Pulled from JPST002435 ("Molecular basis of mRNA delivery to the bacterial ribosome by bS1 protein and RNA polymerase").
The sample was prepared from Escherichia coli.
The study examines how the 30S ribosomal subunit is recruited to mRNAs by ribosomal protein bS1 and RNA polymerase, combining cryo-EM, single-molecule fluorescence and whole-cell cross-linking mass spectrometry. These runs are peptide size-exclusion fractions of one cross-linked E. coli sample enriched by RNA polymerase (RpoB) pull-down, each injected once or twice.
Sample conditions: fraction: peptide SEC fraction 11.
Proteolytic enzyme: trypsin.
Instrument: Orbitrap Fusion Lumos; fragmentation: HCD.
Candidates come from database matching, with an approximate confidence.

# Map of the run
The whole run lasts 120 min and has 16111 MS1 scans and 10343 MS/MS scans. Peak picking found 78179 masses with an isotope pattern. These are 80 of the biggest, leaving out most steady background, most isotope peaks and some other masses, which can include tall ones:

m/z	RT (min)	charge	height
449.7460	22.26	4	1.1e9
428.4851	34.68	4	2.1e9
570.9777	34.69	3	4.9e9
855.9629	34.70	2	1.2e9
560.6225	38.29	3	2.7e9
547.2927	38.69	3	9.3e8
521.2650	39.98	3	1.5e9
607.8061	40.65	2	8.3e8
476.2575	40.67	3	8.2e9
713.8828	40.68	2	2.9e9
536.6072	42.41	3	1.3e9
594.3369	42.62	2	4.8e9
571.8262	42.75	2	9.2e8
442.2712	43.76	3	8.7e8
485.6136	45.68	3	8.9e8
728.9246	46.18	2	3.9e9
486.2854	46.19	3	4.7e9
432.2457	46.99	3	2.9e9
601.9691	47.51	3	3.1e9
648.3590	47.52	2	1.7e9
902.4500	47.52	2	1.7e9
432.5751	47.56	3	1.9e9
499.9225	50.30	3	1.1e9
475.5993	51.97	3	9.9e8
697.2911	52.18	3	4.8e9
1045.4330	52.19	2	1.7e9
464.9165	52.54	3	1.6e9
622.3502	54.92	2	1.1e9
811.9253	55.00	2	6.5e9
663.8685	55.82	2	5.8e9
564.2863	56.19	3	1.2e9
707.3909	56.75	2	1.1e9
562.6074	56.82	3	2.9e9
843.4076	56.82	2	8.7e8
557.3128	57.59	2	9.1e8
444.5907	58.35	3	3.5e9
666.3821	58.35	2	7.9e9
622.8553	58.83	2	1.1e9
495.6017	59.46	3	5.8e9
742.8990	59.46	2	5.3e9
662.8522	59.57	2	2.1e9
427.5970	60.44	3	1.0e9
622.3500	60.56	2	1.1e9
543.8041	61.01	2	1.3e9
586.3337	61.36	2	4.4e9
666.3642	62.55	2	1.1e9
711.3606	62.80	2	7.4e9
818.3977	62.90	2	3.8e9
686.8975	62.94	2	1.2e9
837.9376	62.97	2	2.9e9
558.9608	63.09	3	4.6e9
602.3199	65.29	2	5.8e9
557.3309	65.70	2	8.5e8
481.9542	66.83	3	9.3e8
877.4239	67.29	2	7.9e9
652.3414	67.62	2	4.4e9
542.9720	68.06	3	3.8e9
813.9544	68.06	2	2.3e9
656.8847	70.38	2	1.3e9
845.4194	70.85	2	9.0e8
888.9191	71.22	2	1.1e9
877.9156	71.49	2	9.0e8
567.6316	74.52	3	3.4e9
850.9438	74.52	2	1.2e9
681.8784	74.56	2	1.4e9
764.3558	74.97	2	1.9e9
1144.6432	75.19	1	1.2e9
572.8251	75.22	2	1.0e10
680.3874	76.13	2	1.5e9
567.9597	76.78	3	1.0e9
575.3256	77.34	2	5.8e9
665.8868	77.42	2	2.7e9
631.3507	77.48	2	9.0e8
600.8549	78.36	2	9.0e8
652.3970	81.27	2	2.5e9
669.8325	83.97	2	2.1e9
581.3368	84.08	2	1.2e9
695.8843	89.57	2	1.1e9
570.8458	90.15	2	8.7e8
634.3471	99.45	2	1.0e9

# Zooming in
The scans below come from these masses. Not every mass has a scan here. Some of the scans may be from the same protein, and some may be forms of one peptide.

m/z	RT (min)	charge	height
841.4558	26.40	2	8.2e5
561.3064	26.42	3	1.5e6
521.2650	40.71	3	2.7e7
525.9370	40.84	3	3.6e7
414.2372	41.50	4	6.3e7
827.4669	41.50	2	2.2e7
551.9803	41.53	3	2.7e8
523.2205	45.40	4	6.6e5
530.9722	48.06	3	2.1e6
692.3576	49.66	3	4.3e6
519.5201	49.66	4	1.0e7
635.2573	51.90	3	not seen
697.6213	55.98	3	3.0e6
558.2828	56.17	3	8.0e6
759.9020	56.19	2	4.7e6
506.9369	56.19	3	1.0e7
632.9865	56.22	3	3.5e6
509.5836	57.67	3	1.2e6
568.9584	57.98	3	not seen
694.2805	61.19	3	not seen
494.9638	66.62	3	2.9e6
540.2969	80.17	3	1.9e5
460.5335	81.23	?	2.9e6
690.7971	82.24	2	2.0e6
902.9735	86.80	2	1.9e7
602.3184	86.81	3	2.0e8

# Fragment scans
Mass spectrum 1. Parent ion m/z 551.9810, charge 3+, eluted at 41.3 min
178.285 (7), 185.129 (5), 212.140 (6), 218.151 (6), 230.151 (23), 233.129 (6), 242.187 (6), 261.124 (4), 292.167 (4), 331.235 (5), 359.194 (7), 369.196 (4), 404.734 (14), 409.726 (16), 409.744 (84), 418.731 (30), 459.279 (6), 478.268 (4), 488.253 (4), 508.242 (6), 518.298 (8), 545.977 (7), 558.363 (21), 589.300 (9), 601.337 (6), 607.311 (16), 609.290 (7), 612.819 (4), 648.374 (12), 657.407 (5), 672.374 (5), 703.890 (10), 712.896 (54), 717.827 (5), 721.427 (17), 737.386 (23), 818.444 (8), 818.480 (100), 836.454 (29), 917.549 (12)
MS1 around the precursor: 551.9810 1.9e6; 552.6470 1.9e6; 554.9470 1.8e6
Candidate: TKESYKVPYGAVLAK (confident, 99%)
Protein: DNA-directed RNA polymerase subunit beta' (rpoC, P0A8T8)
Annotated peaks:
  185.129 int(LA)
  212.140 b2-H2O+
  218.151 y2+
  230.151 b2+
  233.129 int(PY-CO)
  261.124 int(PY)
  292.167 int(YK)
  331.235 y3+
  359.194 b3+
  369.196 b6++
  409.726 b7-H2O++
  409.744 y8++
  418.731 b7++
  459.279 y9++
  478.268 int(SYKV)
  488.253 int(PYGAV)
  508.242 int(KESY)
  518.298 y14+++
  545.977 parent-H2O+++
  558.363 y6+
  601.337 int(PYGAVL)
  609.290 b5+
  612.819 b11++
  648.374 y12++
  703.890 y13-H2O++
  712.896 y13++
  721.427 y7+
  737.386 b6+
  818.444 b7-H2O+
  818.480 y8+
  836.454 b7+
  917.549 y9+

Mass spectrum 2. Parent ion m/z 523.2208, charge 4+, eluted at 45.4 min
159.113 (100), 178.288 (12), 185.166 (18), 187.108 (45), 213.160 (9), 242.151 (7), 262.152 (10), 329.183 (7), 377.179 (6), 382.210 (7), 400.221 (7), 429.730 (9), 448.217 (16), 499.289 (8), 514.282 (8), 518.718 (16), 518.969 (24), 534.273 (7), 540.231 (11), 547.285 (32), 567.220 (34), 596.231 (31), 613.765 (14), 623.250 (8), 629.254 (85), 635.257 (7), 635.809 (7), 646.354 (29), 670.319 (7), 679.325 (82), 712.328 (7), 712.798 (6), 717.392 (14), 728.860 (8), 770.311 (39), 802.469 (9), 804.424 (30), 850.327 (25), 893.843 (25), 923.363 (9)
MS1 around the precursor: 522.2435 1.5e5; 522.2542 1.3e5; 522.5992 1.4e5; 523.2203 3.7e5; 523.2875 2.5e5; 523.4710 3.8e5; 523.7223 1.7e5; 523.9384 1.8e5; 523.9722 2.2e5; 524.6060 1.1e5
Candidate: SVVSC[Carbamidomethyl]DTDFGVC[Carbamidomethyl]AHC[Carbamidomethyl]YGR (possible, 60%)
Protein: DNA-directed RNA polymerase subunit beta' (rpoC, P0A8T8), if the peptide is right
Annotated peaks:
  159.113 a2+
  187.108 b2+
  518.718 parent-H2O++++
  518.969 parent-NH3++++
  540.231 y9++
  613.765 y10++
  635.257 y16+++
  712.798 y12-H2O++
  770.311 y13-H2O++
  850.327 y14-H2O++
  893.843 y15-H2O++
  923.363 y7+

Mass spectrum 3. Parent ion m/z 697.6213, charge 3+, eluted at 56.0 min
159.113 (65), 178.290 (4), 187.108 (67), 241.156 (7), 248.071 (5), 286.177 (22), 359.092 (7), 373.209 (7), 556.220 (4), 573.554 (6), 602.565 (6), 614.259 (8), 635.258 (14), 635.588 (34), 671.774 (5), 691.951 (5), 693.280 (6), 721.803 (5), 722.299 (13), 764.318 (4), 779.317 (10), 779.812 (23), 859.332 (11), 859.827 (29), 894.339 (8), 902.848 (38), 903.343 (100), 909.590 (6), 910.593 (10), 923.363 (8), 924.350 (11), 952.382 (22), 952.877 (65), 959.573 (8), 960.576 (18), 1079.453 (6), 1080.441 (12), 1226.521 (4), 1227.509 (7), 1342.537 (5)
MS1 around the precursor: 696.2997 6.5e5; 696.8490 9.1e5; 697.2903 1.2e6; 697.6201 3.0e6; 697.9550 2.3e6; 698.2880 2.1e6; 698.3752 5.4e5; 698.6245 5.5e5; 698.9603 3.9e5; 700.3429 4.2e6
Candidate: no reliable match

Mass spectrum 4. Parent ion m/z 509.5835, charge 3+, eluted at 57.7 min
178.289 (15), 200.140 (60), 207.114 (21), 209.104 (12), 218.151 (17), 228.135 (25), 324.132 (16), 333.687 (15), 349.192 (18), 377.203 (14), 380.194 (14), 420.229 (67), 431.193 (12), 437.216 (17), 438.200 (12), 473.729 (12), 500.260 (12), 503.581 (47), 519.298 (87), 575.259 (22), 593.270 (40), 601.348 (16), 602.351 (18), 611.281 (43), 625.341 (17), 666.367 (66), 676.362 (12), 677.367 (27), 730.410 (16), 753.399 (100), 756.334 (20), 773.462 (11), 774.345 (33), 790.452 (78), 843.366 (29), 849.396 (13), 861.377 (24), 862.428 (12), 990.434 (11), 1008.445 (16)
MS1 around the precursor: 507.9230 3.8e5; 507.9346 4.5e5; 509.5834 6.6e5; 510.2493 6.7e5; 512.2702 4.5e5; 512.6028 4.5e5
Candidate: AHDISSYSFVAMAK (confident, 99%)
Protein: Enoyl-[acyl-carrier-protein] reductase [NADH] FabI (fabI, P0AEK5)
Annotated peaks:
  200.140 y2-H2O+
  209.104 b2+
  218.151 y2+
  324.132 b3+
  333.687 y6++
  349.192 y3+
  377.203 y7++
  420.229 y4+
  431.193 b8++
  437.216 b4+
  503.581 parent-H2O+++
  519.298 y5+
  593.270 b6-H2O+
  611.281 b6+
  666.367 y6+
  753.399 y7+
  756.334 b7-H2O+
  774.345 b7+
  843.366 b8-H2O+
  861.377 b8+
  990.434 b9-H2O+
  1008.445 b9+

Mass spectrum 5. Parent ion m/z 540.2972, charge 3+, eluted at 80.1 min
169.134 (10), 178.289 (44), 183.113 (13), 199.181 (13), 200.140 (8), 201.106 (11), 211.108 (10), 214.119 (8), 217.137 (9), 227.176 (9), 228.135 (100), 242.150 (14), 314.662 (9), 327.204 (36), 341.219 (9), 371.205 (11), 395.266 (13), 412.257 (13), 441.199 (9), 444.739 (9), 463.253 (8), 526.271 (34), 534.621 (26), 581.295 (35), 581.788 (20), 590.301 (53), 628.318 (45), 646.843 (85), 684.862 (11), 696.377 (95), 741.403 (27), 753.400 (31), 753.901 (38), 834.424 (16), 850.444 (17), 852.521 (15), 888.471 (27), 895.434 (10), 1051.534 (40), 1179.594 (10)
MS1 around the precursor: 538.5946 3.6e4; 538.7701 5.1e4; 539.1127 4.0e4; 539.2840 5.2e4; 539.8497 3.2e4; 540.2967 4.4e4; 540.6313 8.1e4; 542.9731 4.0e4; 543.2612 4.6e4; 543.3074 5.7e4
Candidate: LNVLQYFISTHGAR (confident, 99%)
Protein: DNA-directed RNA polymerase subunit beta' (rpoC, P0A8T8)
Annotated peaks:
  200.140 a2+
  211.108 b2-NH3+
  214.119 int(NV)
  228.135 b2+
  242.150 int(LQ)
  314.662 y6++
  327.204 b3+
  341.219 int(VLQ)
  371.205 y7++
  444.739 y8++
  526.271 y9++
  534.621 parent-NH3+++
  581.295 y10-H2O++
  581.788 y10-NH3++
  590.301 y10++
  628.318 y6+
  646.843 y11++
  696.377 y12++
  741.403 y7+
  753.400 y13++
  753.901 y13++ 13C
  888.471 y8+
  1051.534 y9+
  1179.594 y10+

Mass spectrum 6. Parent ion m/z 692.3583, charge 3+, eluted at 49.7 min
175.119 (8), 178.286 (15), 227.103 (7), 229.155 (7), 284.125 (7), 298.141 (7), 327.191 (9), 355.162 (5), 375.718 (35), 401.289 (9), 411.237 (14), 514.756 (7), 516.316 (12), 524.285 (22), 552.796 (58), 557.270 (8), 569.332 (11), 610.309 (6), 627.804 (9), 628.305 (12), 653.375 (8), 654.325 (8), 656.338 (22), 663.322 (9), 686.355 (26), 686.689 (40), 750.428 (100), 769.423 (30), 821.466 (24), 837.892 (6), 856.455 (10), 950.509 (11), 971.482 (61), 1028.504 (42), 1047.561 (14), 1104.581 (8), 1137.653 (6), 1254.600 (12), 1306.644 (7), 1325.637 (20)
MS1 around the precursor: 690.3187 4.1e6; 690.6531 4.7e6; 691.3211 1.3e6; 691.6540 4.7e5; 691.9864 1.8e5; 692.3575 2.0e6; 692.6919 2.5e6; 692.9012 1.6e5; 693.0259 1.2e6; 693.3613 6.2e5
Candidate: VERGDVISDGPEAPHDILR (confident, 99%)
Protein: DNA-directed RNA polymerase subunit beta' (rpoC, P0A8T8)
Annotated peaks:
  175.119 y1+
  227.103 int(PE)
  284.125 int(GPE)
  298.141 int(PEA)
  327.191 y5++
  355.162 int(GPEA)
  375.718 y6++
  401.289 y3+
  411.237 y7++
  514.756 b10++
  516.316 y4+
  524.285 y9++
  552.796 y10++
  557.270 b5+
  610.309 y11++
  627.804 b12++
  628.305 b12++ 13C
  653.375 y5+
  656.338 b6+
  663.322 b13++
  686.355 parent-H2O+++
  686.689 parent-NH3+++
  750.428 y6+
  769.423 b7+
  821.466 y7+
  837.892 b16++
  856.455 b8+
  950.509 y8+
  971.482 b9+
  1028.504 b10+
  1047.561 y9+
  1104.581 y10+
  1254.600 b12+
  1306.644 y12+
  1325.637 b13+

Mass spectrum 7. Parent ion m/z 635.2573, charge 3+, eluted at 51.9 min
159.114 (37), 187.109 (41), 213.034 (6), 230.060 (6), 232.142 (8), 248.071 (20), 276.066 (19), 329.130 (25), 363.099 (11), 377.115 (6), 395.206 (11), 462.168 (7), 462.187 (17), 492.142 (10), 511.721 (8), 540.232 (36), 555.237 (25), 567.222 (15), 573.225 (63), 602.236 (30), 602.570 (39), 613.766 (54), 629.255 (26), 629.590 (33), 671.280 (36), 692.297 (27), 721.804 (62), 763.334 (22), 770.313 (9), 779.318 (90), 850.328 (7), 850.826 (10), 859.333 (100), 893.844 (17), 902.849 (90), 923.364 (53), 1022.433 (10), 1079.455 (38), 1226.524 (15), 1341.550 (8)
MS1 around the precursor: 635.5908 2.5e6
Candidate: VSC[Carbamidomethyl]DTDFGVC[Carbamidomethyl]AHC[Carbamidomethyl]YGR (confident, 99%)
Protein: DNA-directed RNA polymerase subunit beta' (rpoC, P0A8T8)
Annotated peaks:
  159.114 a2+
  187.109 b2+
  230.060 int(SC[Carbamidomethyl]-H2O)
  232.142 y2+
  248.071 int(SC[Carbamidomethyl])
  276.066 int(C[Carbamidomethyl]D)
  329.130 b3-H2O+
  363.099 int(SC[Carbamidomethyl]D)
  377.115 int(C[Carbamidomethyl]DT)
  395.206 y3+
  462.168 b4+
  462.187 y7++
  492.142 int(C[Carbamidomethyl]DTD)
  511.721 y8++
  540.232 y9++
  555.237 y4+
  573.225 y14+++
  602.236 y15+++
  602.570 y15+++ 13C
  613.766 y10++
  629.255 parent-H2O+++
  629.590 parent-H2O+++ 13C
  671.280 y11++
  692.297 y5+
  721.804 y12++
  763.334 y6+
  770.313 y13-H2O++
  779.318 y13++
  850.328 y14-H2O++
  850.826 y14-NH3++
  859.333 y14++
  893.844 y15-H2O++
  902.849 y15++
  923.364 y7+
  1022.433 y8+
  1079.455 y9+
  1226.524 y10+
  1341.550 y11+

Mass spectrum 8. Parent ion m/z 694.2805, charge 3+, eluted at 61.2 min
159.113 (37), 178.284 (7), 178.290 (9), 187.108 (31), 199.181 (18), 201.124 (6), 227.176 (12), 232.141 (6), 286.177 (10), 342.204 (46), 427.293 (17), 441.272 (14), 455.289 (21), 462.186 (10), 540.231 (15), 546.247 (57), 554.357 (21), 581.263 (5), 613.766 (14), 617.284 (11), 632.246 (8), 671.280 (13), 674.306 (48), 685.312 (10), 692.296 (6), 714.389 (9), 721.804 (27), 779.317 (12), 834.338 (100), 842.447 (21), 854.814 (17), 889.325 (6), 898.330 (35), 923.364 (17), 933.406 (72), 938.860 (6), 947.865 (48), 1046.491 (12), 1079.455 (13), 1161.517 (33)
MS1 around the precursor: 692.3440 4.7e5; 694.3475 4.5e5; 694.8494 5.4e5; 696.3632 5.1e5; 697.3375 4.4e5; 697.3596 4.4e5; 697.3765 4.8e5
Compared with scan 7, this peptide measures about 177.07 Da heavier. Recurring here: scan 7's y7+, y7++, y9+, y9++, y10++, y11++, y12++ and y13++. Shifted by that mass, divided by the ion's charge: scan 7's y14++ to 947.865 (y16++ here), y14+++ to 632.246 (y16+++ here).
Candidate: SVVSC[Trioxidation]DTDFGVC[Carbamidomethyl]AHC[Carbamidomethyl]YGR (probable, 90%)
Protein: DNA-directed RNA polymerase subunit beta' (rpoC, P0A8T8)
Annotated peaks:
  159.113 a2+
  187.108 b2+
  232.141 y2+
  286.177 b3+
  462.186 y7++
  540.231 y9++
  613.766 y10++
  632.246 y16+++
  671.280 y11++
  692.296 y5+
  721.804 y12++
  779.317 y13++
  854.814 y14++
  889.325 y15-H2O++
  898.330 y15++
  923.364 y7+
  938.860 y16-H2O++
  947.865 y16++
  1079.455 y9+

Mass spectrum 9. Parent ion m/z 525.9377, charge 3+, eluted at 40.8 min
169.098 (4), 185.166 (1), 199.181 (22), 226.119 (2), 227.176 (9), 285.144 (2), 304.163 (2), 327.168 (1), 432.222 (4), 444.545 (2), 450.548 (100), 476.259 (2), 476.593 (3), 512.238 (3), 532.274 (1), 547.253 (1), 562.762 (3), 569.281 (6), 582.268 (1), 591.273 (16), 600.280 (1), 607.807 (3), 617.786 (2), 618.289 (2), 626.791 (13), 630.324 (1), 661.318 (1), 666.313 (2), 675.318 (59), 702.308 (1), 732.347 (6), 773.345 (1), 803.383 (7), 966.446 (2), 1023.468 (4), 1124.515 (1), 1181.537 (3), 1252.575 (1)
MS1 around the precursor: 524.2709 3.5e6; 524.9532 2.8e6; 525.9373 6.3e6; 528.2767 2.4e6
Candidate: unknown

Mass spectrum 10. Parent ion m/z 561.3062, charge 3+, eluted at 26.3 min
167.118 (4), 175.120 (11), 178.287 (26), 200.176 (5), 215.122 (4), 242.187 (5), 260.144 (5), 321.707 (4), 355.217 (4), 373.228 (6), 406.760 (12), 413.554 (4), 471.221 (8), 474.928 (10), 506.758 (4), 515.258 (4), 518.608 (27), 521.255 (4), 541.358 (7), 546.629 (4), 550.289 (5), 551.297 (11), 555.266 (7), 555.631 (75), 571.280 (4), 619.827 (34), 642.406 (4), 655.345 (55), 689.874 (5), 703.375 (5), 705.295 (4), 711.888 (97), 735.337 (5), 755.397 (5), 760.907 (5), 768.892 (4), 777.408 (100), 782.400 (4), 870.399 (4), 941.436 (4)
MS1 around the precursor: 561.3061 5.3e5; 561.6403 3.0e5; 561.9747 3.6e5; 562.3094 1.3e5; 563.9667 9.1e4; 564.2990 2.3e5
Candidate: KMLAHC[Carbamidomethyl]EAVTPIRR (confident, 99%)
Protein: Enoyl-[acyl-carrier-protein] reductase [NADH] FabI (fabI, P0AEK5)
Annotated peaks:
  175.120 y1+
  260.144 b2+
  321.707 y5++
  355.217 b3-H2O+
  373.228 b3+
  406.760 y7++
  471.221 b8++
  474.928 y12+++
  518.608 y13+++
  541.358 y4+
  551.297 y9++
  555.631 parent-NH3+++
  571.280 b10++
  619.827 y10++
  642.406 y5+
  655.345 y11++
  703.375 y12-NH3++
  711.888 y12++
  768.892 y13-NH3++
  777.408 y13++
  870.399 b7+
  941.436 b8+

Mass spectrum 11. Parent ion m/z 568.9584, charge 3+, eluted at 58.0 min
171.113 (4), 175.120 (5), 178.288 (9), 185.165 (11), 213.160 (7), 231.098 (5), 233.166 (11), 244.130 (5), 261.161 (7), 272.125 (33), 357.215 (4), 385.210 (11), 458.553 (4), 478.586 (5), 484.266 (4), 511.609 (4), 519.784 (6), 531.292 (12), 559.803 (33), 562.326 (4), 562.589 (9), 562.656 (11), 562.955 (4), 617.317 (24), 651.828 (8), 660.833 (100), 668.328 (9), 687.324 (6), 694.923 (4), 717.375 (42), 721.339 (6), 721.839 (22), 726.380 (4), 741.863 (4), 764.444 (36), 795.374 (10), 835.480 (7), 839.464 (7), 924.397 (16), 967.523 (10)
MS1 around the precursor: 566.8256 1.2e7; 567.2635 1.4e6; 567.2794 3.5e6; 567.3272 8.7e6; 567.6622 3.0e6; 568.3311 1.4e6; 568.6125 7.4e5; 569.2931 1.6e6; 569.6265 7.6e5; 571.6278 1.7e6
Candidate: no confident match

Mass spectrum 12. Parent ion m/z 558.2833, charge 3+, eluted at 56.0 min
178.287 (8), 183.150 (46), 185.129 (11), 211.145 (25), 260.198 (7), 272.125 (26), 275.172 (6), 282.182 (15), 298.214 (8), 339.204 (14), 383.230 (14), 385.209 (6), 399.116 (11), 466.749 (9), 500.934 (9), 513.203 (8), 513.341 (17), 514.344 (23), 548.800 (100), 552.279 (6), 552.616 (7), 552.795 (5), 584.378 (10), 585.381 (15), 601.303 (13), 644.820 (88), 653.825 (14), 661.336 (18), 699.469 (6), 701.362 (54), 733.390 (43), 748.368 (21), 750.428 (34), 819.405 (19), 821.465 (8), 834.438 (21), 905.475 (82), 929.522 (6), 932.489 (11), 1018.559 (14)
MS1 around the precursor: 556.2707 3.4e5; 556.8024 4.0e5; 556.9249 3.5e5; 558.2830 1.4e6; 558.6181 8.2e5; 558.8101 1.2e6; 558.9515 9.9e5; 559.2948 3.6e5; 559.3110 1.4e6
Candidate: GDVISD[Dehydrated]GPEAPHDILR (unlikely, 30%) / GDVISDGPE[Dehydrated]APHDILR (unlikely, 10%)
Protein: DNA-directed RNA polymerase subunit beta' (rpoC, P0A8T8), if the peptide is right
Annotated peaks (top candidate):
  272.125 b3+
  385.209 b4+
  466.749 y8-H2O++
  500.934 y14+++
  552.279 parent-H2O+++
  552.616 parent-H2O+++ 13C
  552.795 y10++
  601.303 y11++
  644.820 y12++
  701.362 y13++
  750.428 y6+
  821.465 y7+
  932.489 y8-H2O+

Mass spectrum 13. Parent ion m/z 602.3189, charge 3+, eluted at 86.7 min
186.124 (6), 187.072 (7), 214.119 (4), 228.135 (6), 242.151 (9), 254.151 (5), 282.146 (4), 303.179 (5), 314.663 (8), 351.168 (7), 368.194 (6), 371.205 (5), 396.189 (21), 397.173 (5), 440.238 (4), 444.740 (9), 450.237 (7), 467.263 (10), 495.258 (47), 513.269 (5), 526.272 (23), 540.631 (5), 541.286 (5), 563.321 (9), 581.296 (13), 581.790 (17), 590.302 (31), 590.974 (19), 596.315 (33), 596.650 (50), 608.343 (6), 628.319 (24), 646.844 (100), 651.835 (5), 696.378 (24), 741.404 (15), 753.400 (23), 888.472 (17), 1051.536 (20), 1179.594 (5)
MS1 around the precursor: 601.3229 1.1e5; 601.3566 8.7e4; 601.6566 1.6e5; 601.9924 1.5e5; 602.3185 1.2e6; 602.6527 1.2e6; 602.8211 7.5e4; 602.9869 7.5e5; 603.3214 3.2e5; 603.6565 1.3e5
Compared with scan 5, the neutral mass is about 186.07 Da heavier. Recurring here: scan 5's y8++, y9+, y9++, y10+, y10++, y11++, y12++ and y13++. Moved by the same mass: that scan's b3+ to 513.269 (b5+ here).
Candidate: EGLNVLQYFISTHGAR (confident, 99%)
Protein: DNA-directed RNA polymerase subunit beta' (rpoC, P0A8T8)
Annotated peaks:
  186.124 int(NV-CO)
  187.072 b2+
  214.119 int(NV)
  228.135 int(LN)
  242.151 int(LQ)
  282.146 b3-H2O+
  303.179 y3+
  314.663 y6++
  371.205 y7++
  396.189 b4-H2O+
  397.173 b4-NH3+
  440.238 y4+
  444.740 y8++
  495.258 b5-H2O+
  513.269 b5+
  526.272 y9++
  541.286 y5+
  581.296 y10-H2O++
  581.790 y10-NH3++
  590.302 y10++
  596.315 parent-H2O+++
  596.650 parent-H2O+++ 13C
  608.343 b6-H2O+
  628.319 y6+
  646.844 y11++
  696.378 y12++
  741.404 y7+
  753.400 y13++
  888.472 y8+
  1051.536 y9+
  1179.594 y10+

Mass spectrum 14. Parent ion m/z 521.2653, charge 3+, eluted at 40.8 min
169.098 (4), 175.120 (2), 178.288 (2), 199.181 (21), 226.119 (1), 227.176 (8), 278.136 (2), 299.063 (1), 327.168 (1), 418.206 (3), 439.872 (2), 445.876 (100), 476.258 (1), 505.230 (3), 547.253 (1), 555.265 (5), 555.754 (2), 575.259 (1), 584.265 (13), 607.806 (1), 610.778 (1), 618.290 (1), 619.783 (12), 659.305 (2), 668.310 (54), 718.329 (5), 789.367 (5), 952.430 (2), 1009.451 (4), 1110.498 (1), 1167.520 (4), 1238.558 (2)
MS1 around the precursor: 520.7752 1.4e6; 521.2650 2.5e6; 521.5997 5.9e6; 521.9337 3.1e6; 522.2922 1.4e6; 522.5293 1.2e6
Candidate: LIPAGTGYAYHQDR (confident, 99%)
Protein: DNA-directed RNA polymerase subunit beta' (rpoC, P0A8T8)
Annotated peaks:
  169.098 int(PA)
  175.120 y1+
  199.181 a2+
  226.119 int(PAG)
  227.176 b2+
  278.136 y4++
  327.168 int(PAGT)
  418.206 y3+
  445.876 y12+++
  505.230 y8++
  547.253 int(PAGTGY)
  555.265 y4+
  555.754 y9++
  575.259 y10-H2O++
  584.265 y10++
  610.778 y11-H2O++
  619.783 y11++
  659.305 y12-H2O++
  668.310 y12++
  718.329 y5+
  789.367 y6+
  952.430 y7+
  1009.451 y8+
  1110.498 y9+
  1167.520 y10+
  1238.558 y11+

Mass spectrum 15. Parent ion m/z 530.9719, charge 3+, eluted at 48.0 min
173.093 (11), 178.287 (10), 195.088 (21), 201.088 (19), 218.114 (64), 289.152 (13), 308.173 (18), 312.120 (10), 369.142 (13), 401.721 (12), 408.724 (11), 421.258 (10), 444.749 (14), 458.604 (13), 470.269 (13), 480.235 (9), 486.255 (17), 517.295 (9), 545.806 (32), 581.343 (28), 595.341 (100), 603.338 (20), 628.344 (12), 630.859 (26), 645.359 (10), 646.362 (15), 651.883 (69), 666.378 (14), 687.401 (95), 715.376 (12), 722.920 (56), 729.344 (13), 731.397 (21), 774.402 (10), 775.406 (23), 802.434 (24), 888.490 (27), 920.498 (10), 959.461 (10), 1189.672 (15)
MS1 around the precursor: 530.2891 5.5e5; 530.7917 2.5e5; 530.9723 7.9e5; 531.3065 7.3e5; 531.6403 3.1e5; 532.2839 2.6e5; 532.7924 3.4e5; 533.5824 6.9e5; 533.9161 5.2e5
Candidate: GHIINKGEAIGVIAAQ (confident, 99%)
Protein: DNA-directed RNA polymerase subunit beta' (rpoC, P0A8T8)
Annotated peaks:
  195.088 b2+
  201.088 y2-NH3+
  218.114 y2+
  289.152 y3+
  308.173 b3+
  421.258 b4+
  517.295 b10++
  545.806 b11++
  595.341 b12++
  651.883 b13++
  687.401 b14++
  722.920 b15++
  920.498 b9+
  1189.672 b12+

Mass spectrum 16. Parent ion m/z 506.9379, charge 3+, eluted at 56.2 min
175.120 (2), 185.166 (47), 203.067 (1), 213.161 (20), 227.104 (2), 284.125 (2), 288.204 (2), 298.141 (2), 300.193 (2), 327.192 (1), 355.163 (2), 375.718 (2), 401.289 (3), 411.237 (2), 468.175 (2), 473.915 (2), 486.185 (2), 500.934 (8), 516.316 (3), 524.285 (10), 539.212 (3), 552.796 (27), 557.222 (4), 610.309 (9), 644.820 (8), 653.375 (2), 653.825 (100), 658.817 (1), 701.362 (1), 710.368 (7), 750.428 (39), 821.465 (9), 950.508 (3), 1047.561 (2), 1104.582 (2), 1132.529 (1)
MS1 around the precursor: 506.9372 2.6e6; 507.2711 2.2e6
Against scan 6, the neutral mass is about 556.26 Da lighter. Shared peaks include scan 6's y7+, y7++, y8+, y9+, y9++, y10+, y10++ and y11++. Moved by the same mass: that scan's b7+ to 213.161 (b2+ here), b8+ to 300.193 (b3+ here).
Candidate: VISDGPEAPHDILR (confident, 99%)
Protein: DNA-directed RNA polymerase subunit beta' (rpoC, P0A8T8)
Annotated peaks:
  175.120 y1+
  185.166 a2+
  203.067 int(SD)
  213.161 b2+
  227.104 int(PE)
  284.125 int(GPE)
  288.204 y2+
  298.141 int(PEA)
  300.193 b3+
  327.192 y5++
  355.163 int(GPEA)
  375.718 y6++
  401.289 y3+
  411.237 y7++
  473.915 y13+++
  500.934 parent-H2O+++
  516.316 y4+
  524.285 y9++
  552.796 y10++
  610.309 y11++
  644.820 y12-H2O++
  653.375 y5+
  653.825 y12++
  701.362 y13-H2O++
  710.368 y13++
  750.428 y6+
  821.465 y7+
  950.508 y8+
  1047.561 y9+
  1104.582 y10+

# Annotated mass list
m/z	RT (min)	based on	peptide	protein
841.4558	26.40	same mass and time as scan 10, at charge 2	KMLAHC[Carbamidomethyl]EAVTPIRR	fabI
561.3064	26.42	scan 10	KMLAHC[Carbamidomethyl]EAVTPIRR	fabI
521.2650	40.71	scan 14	LIPAGTGYAYHQDR	rpoC
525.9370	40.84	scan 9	unlabelled	-
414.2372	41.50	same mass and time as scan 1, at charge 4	TKESYKVPYGAVLAK	rpoC
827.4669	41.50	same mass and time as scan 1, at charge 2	TKESYKVPYGAVLAK	rpoC
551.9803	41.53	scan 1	TKESYKVPYGAVLAK	rpoC
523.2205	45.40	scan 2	SVVSC[Carbamidomethyl]DTDFGVC[Carbamidomethyl]AHC[Carbamidomethyl]YGR (uncertain)	rpoC, if the peptide is right
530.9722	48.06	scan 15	GHIINKGEAIGVIAAQ	rpoC
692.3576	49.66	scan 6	VERGDVISDGPEAPHDILR	rpoC
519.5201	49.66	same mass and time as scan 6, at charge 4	VERGDVISDGPEAPHDILR	rpoC
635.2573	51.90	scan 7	VSC[Carbamidomethyl]DTDFGVC[Carbamidomethyl]AHC[Carbamidomethyl]YGR	rpoC
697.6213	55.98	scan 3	unlabelled	-
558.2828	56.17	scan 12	GDVISD[Dehydrated]GPEAPHDILR (only a guess)	rpoC, if the peptide is right
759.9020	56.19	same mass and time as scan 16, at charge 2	VISDGPEAPHDILR	rpoC
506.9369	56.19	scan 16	VISDGPEAPHDILR	rpoC
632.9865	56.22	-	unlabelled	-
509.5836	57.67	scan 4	AHDISSYSFVAMAK	fabI
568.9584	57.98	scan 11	unlabelled	-
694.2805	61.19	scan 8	SVVSC[Trioxidation]DTDFGVC[Carbamidomethyl]AHC[Carbamidomethyl]YGR	rpoC
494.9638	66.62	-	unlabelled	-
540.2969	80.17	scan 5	LNVLQYFISTHGAR	rpoC
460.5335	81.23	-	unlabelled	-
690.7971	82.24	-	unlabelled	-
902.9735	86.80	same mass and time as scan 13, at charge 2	EGLNVLQYFISTHGAR	rpoC
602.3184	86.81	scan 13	EGLNVLQYFISTHGAR	rpoC

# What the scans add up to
- Scans 1, 5, 6, 7, 8, 13, 14, 15 and 16: 9 peptides of DNA-directed RNA polymerase subunit beta' (rpoC, P0A8T8). These scans cover residues 765-780, 884-901, 906-921, 991-1005, 1204-1222 and 1356-1369 of its 1407 residues. Scans 2 and 12 may belong here too.
- Scans 4 and 10: 2 peptides of Enoyl-[acyl-carrier-protein] reductase [NADH] FabI (fabI, P0AEK5). These scans cover residues 116-129 and 205-218 of its 262 residues.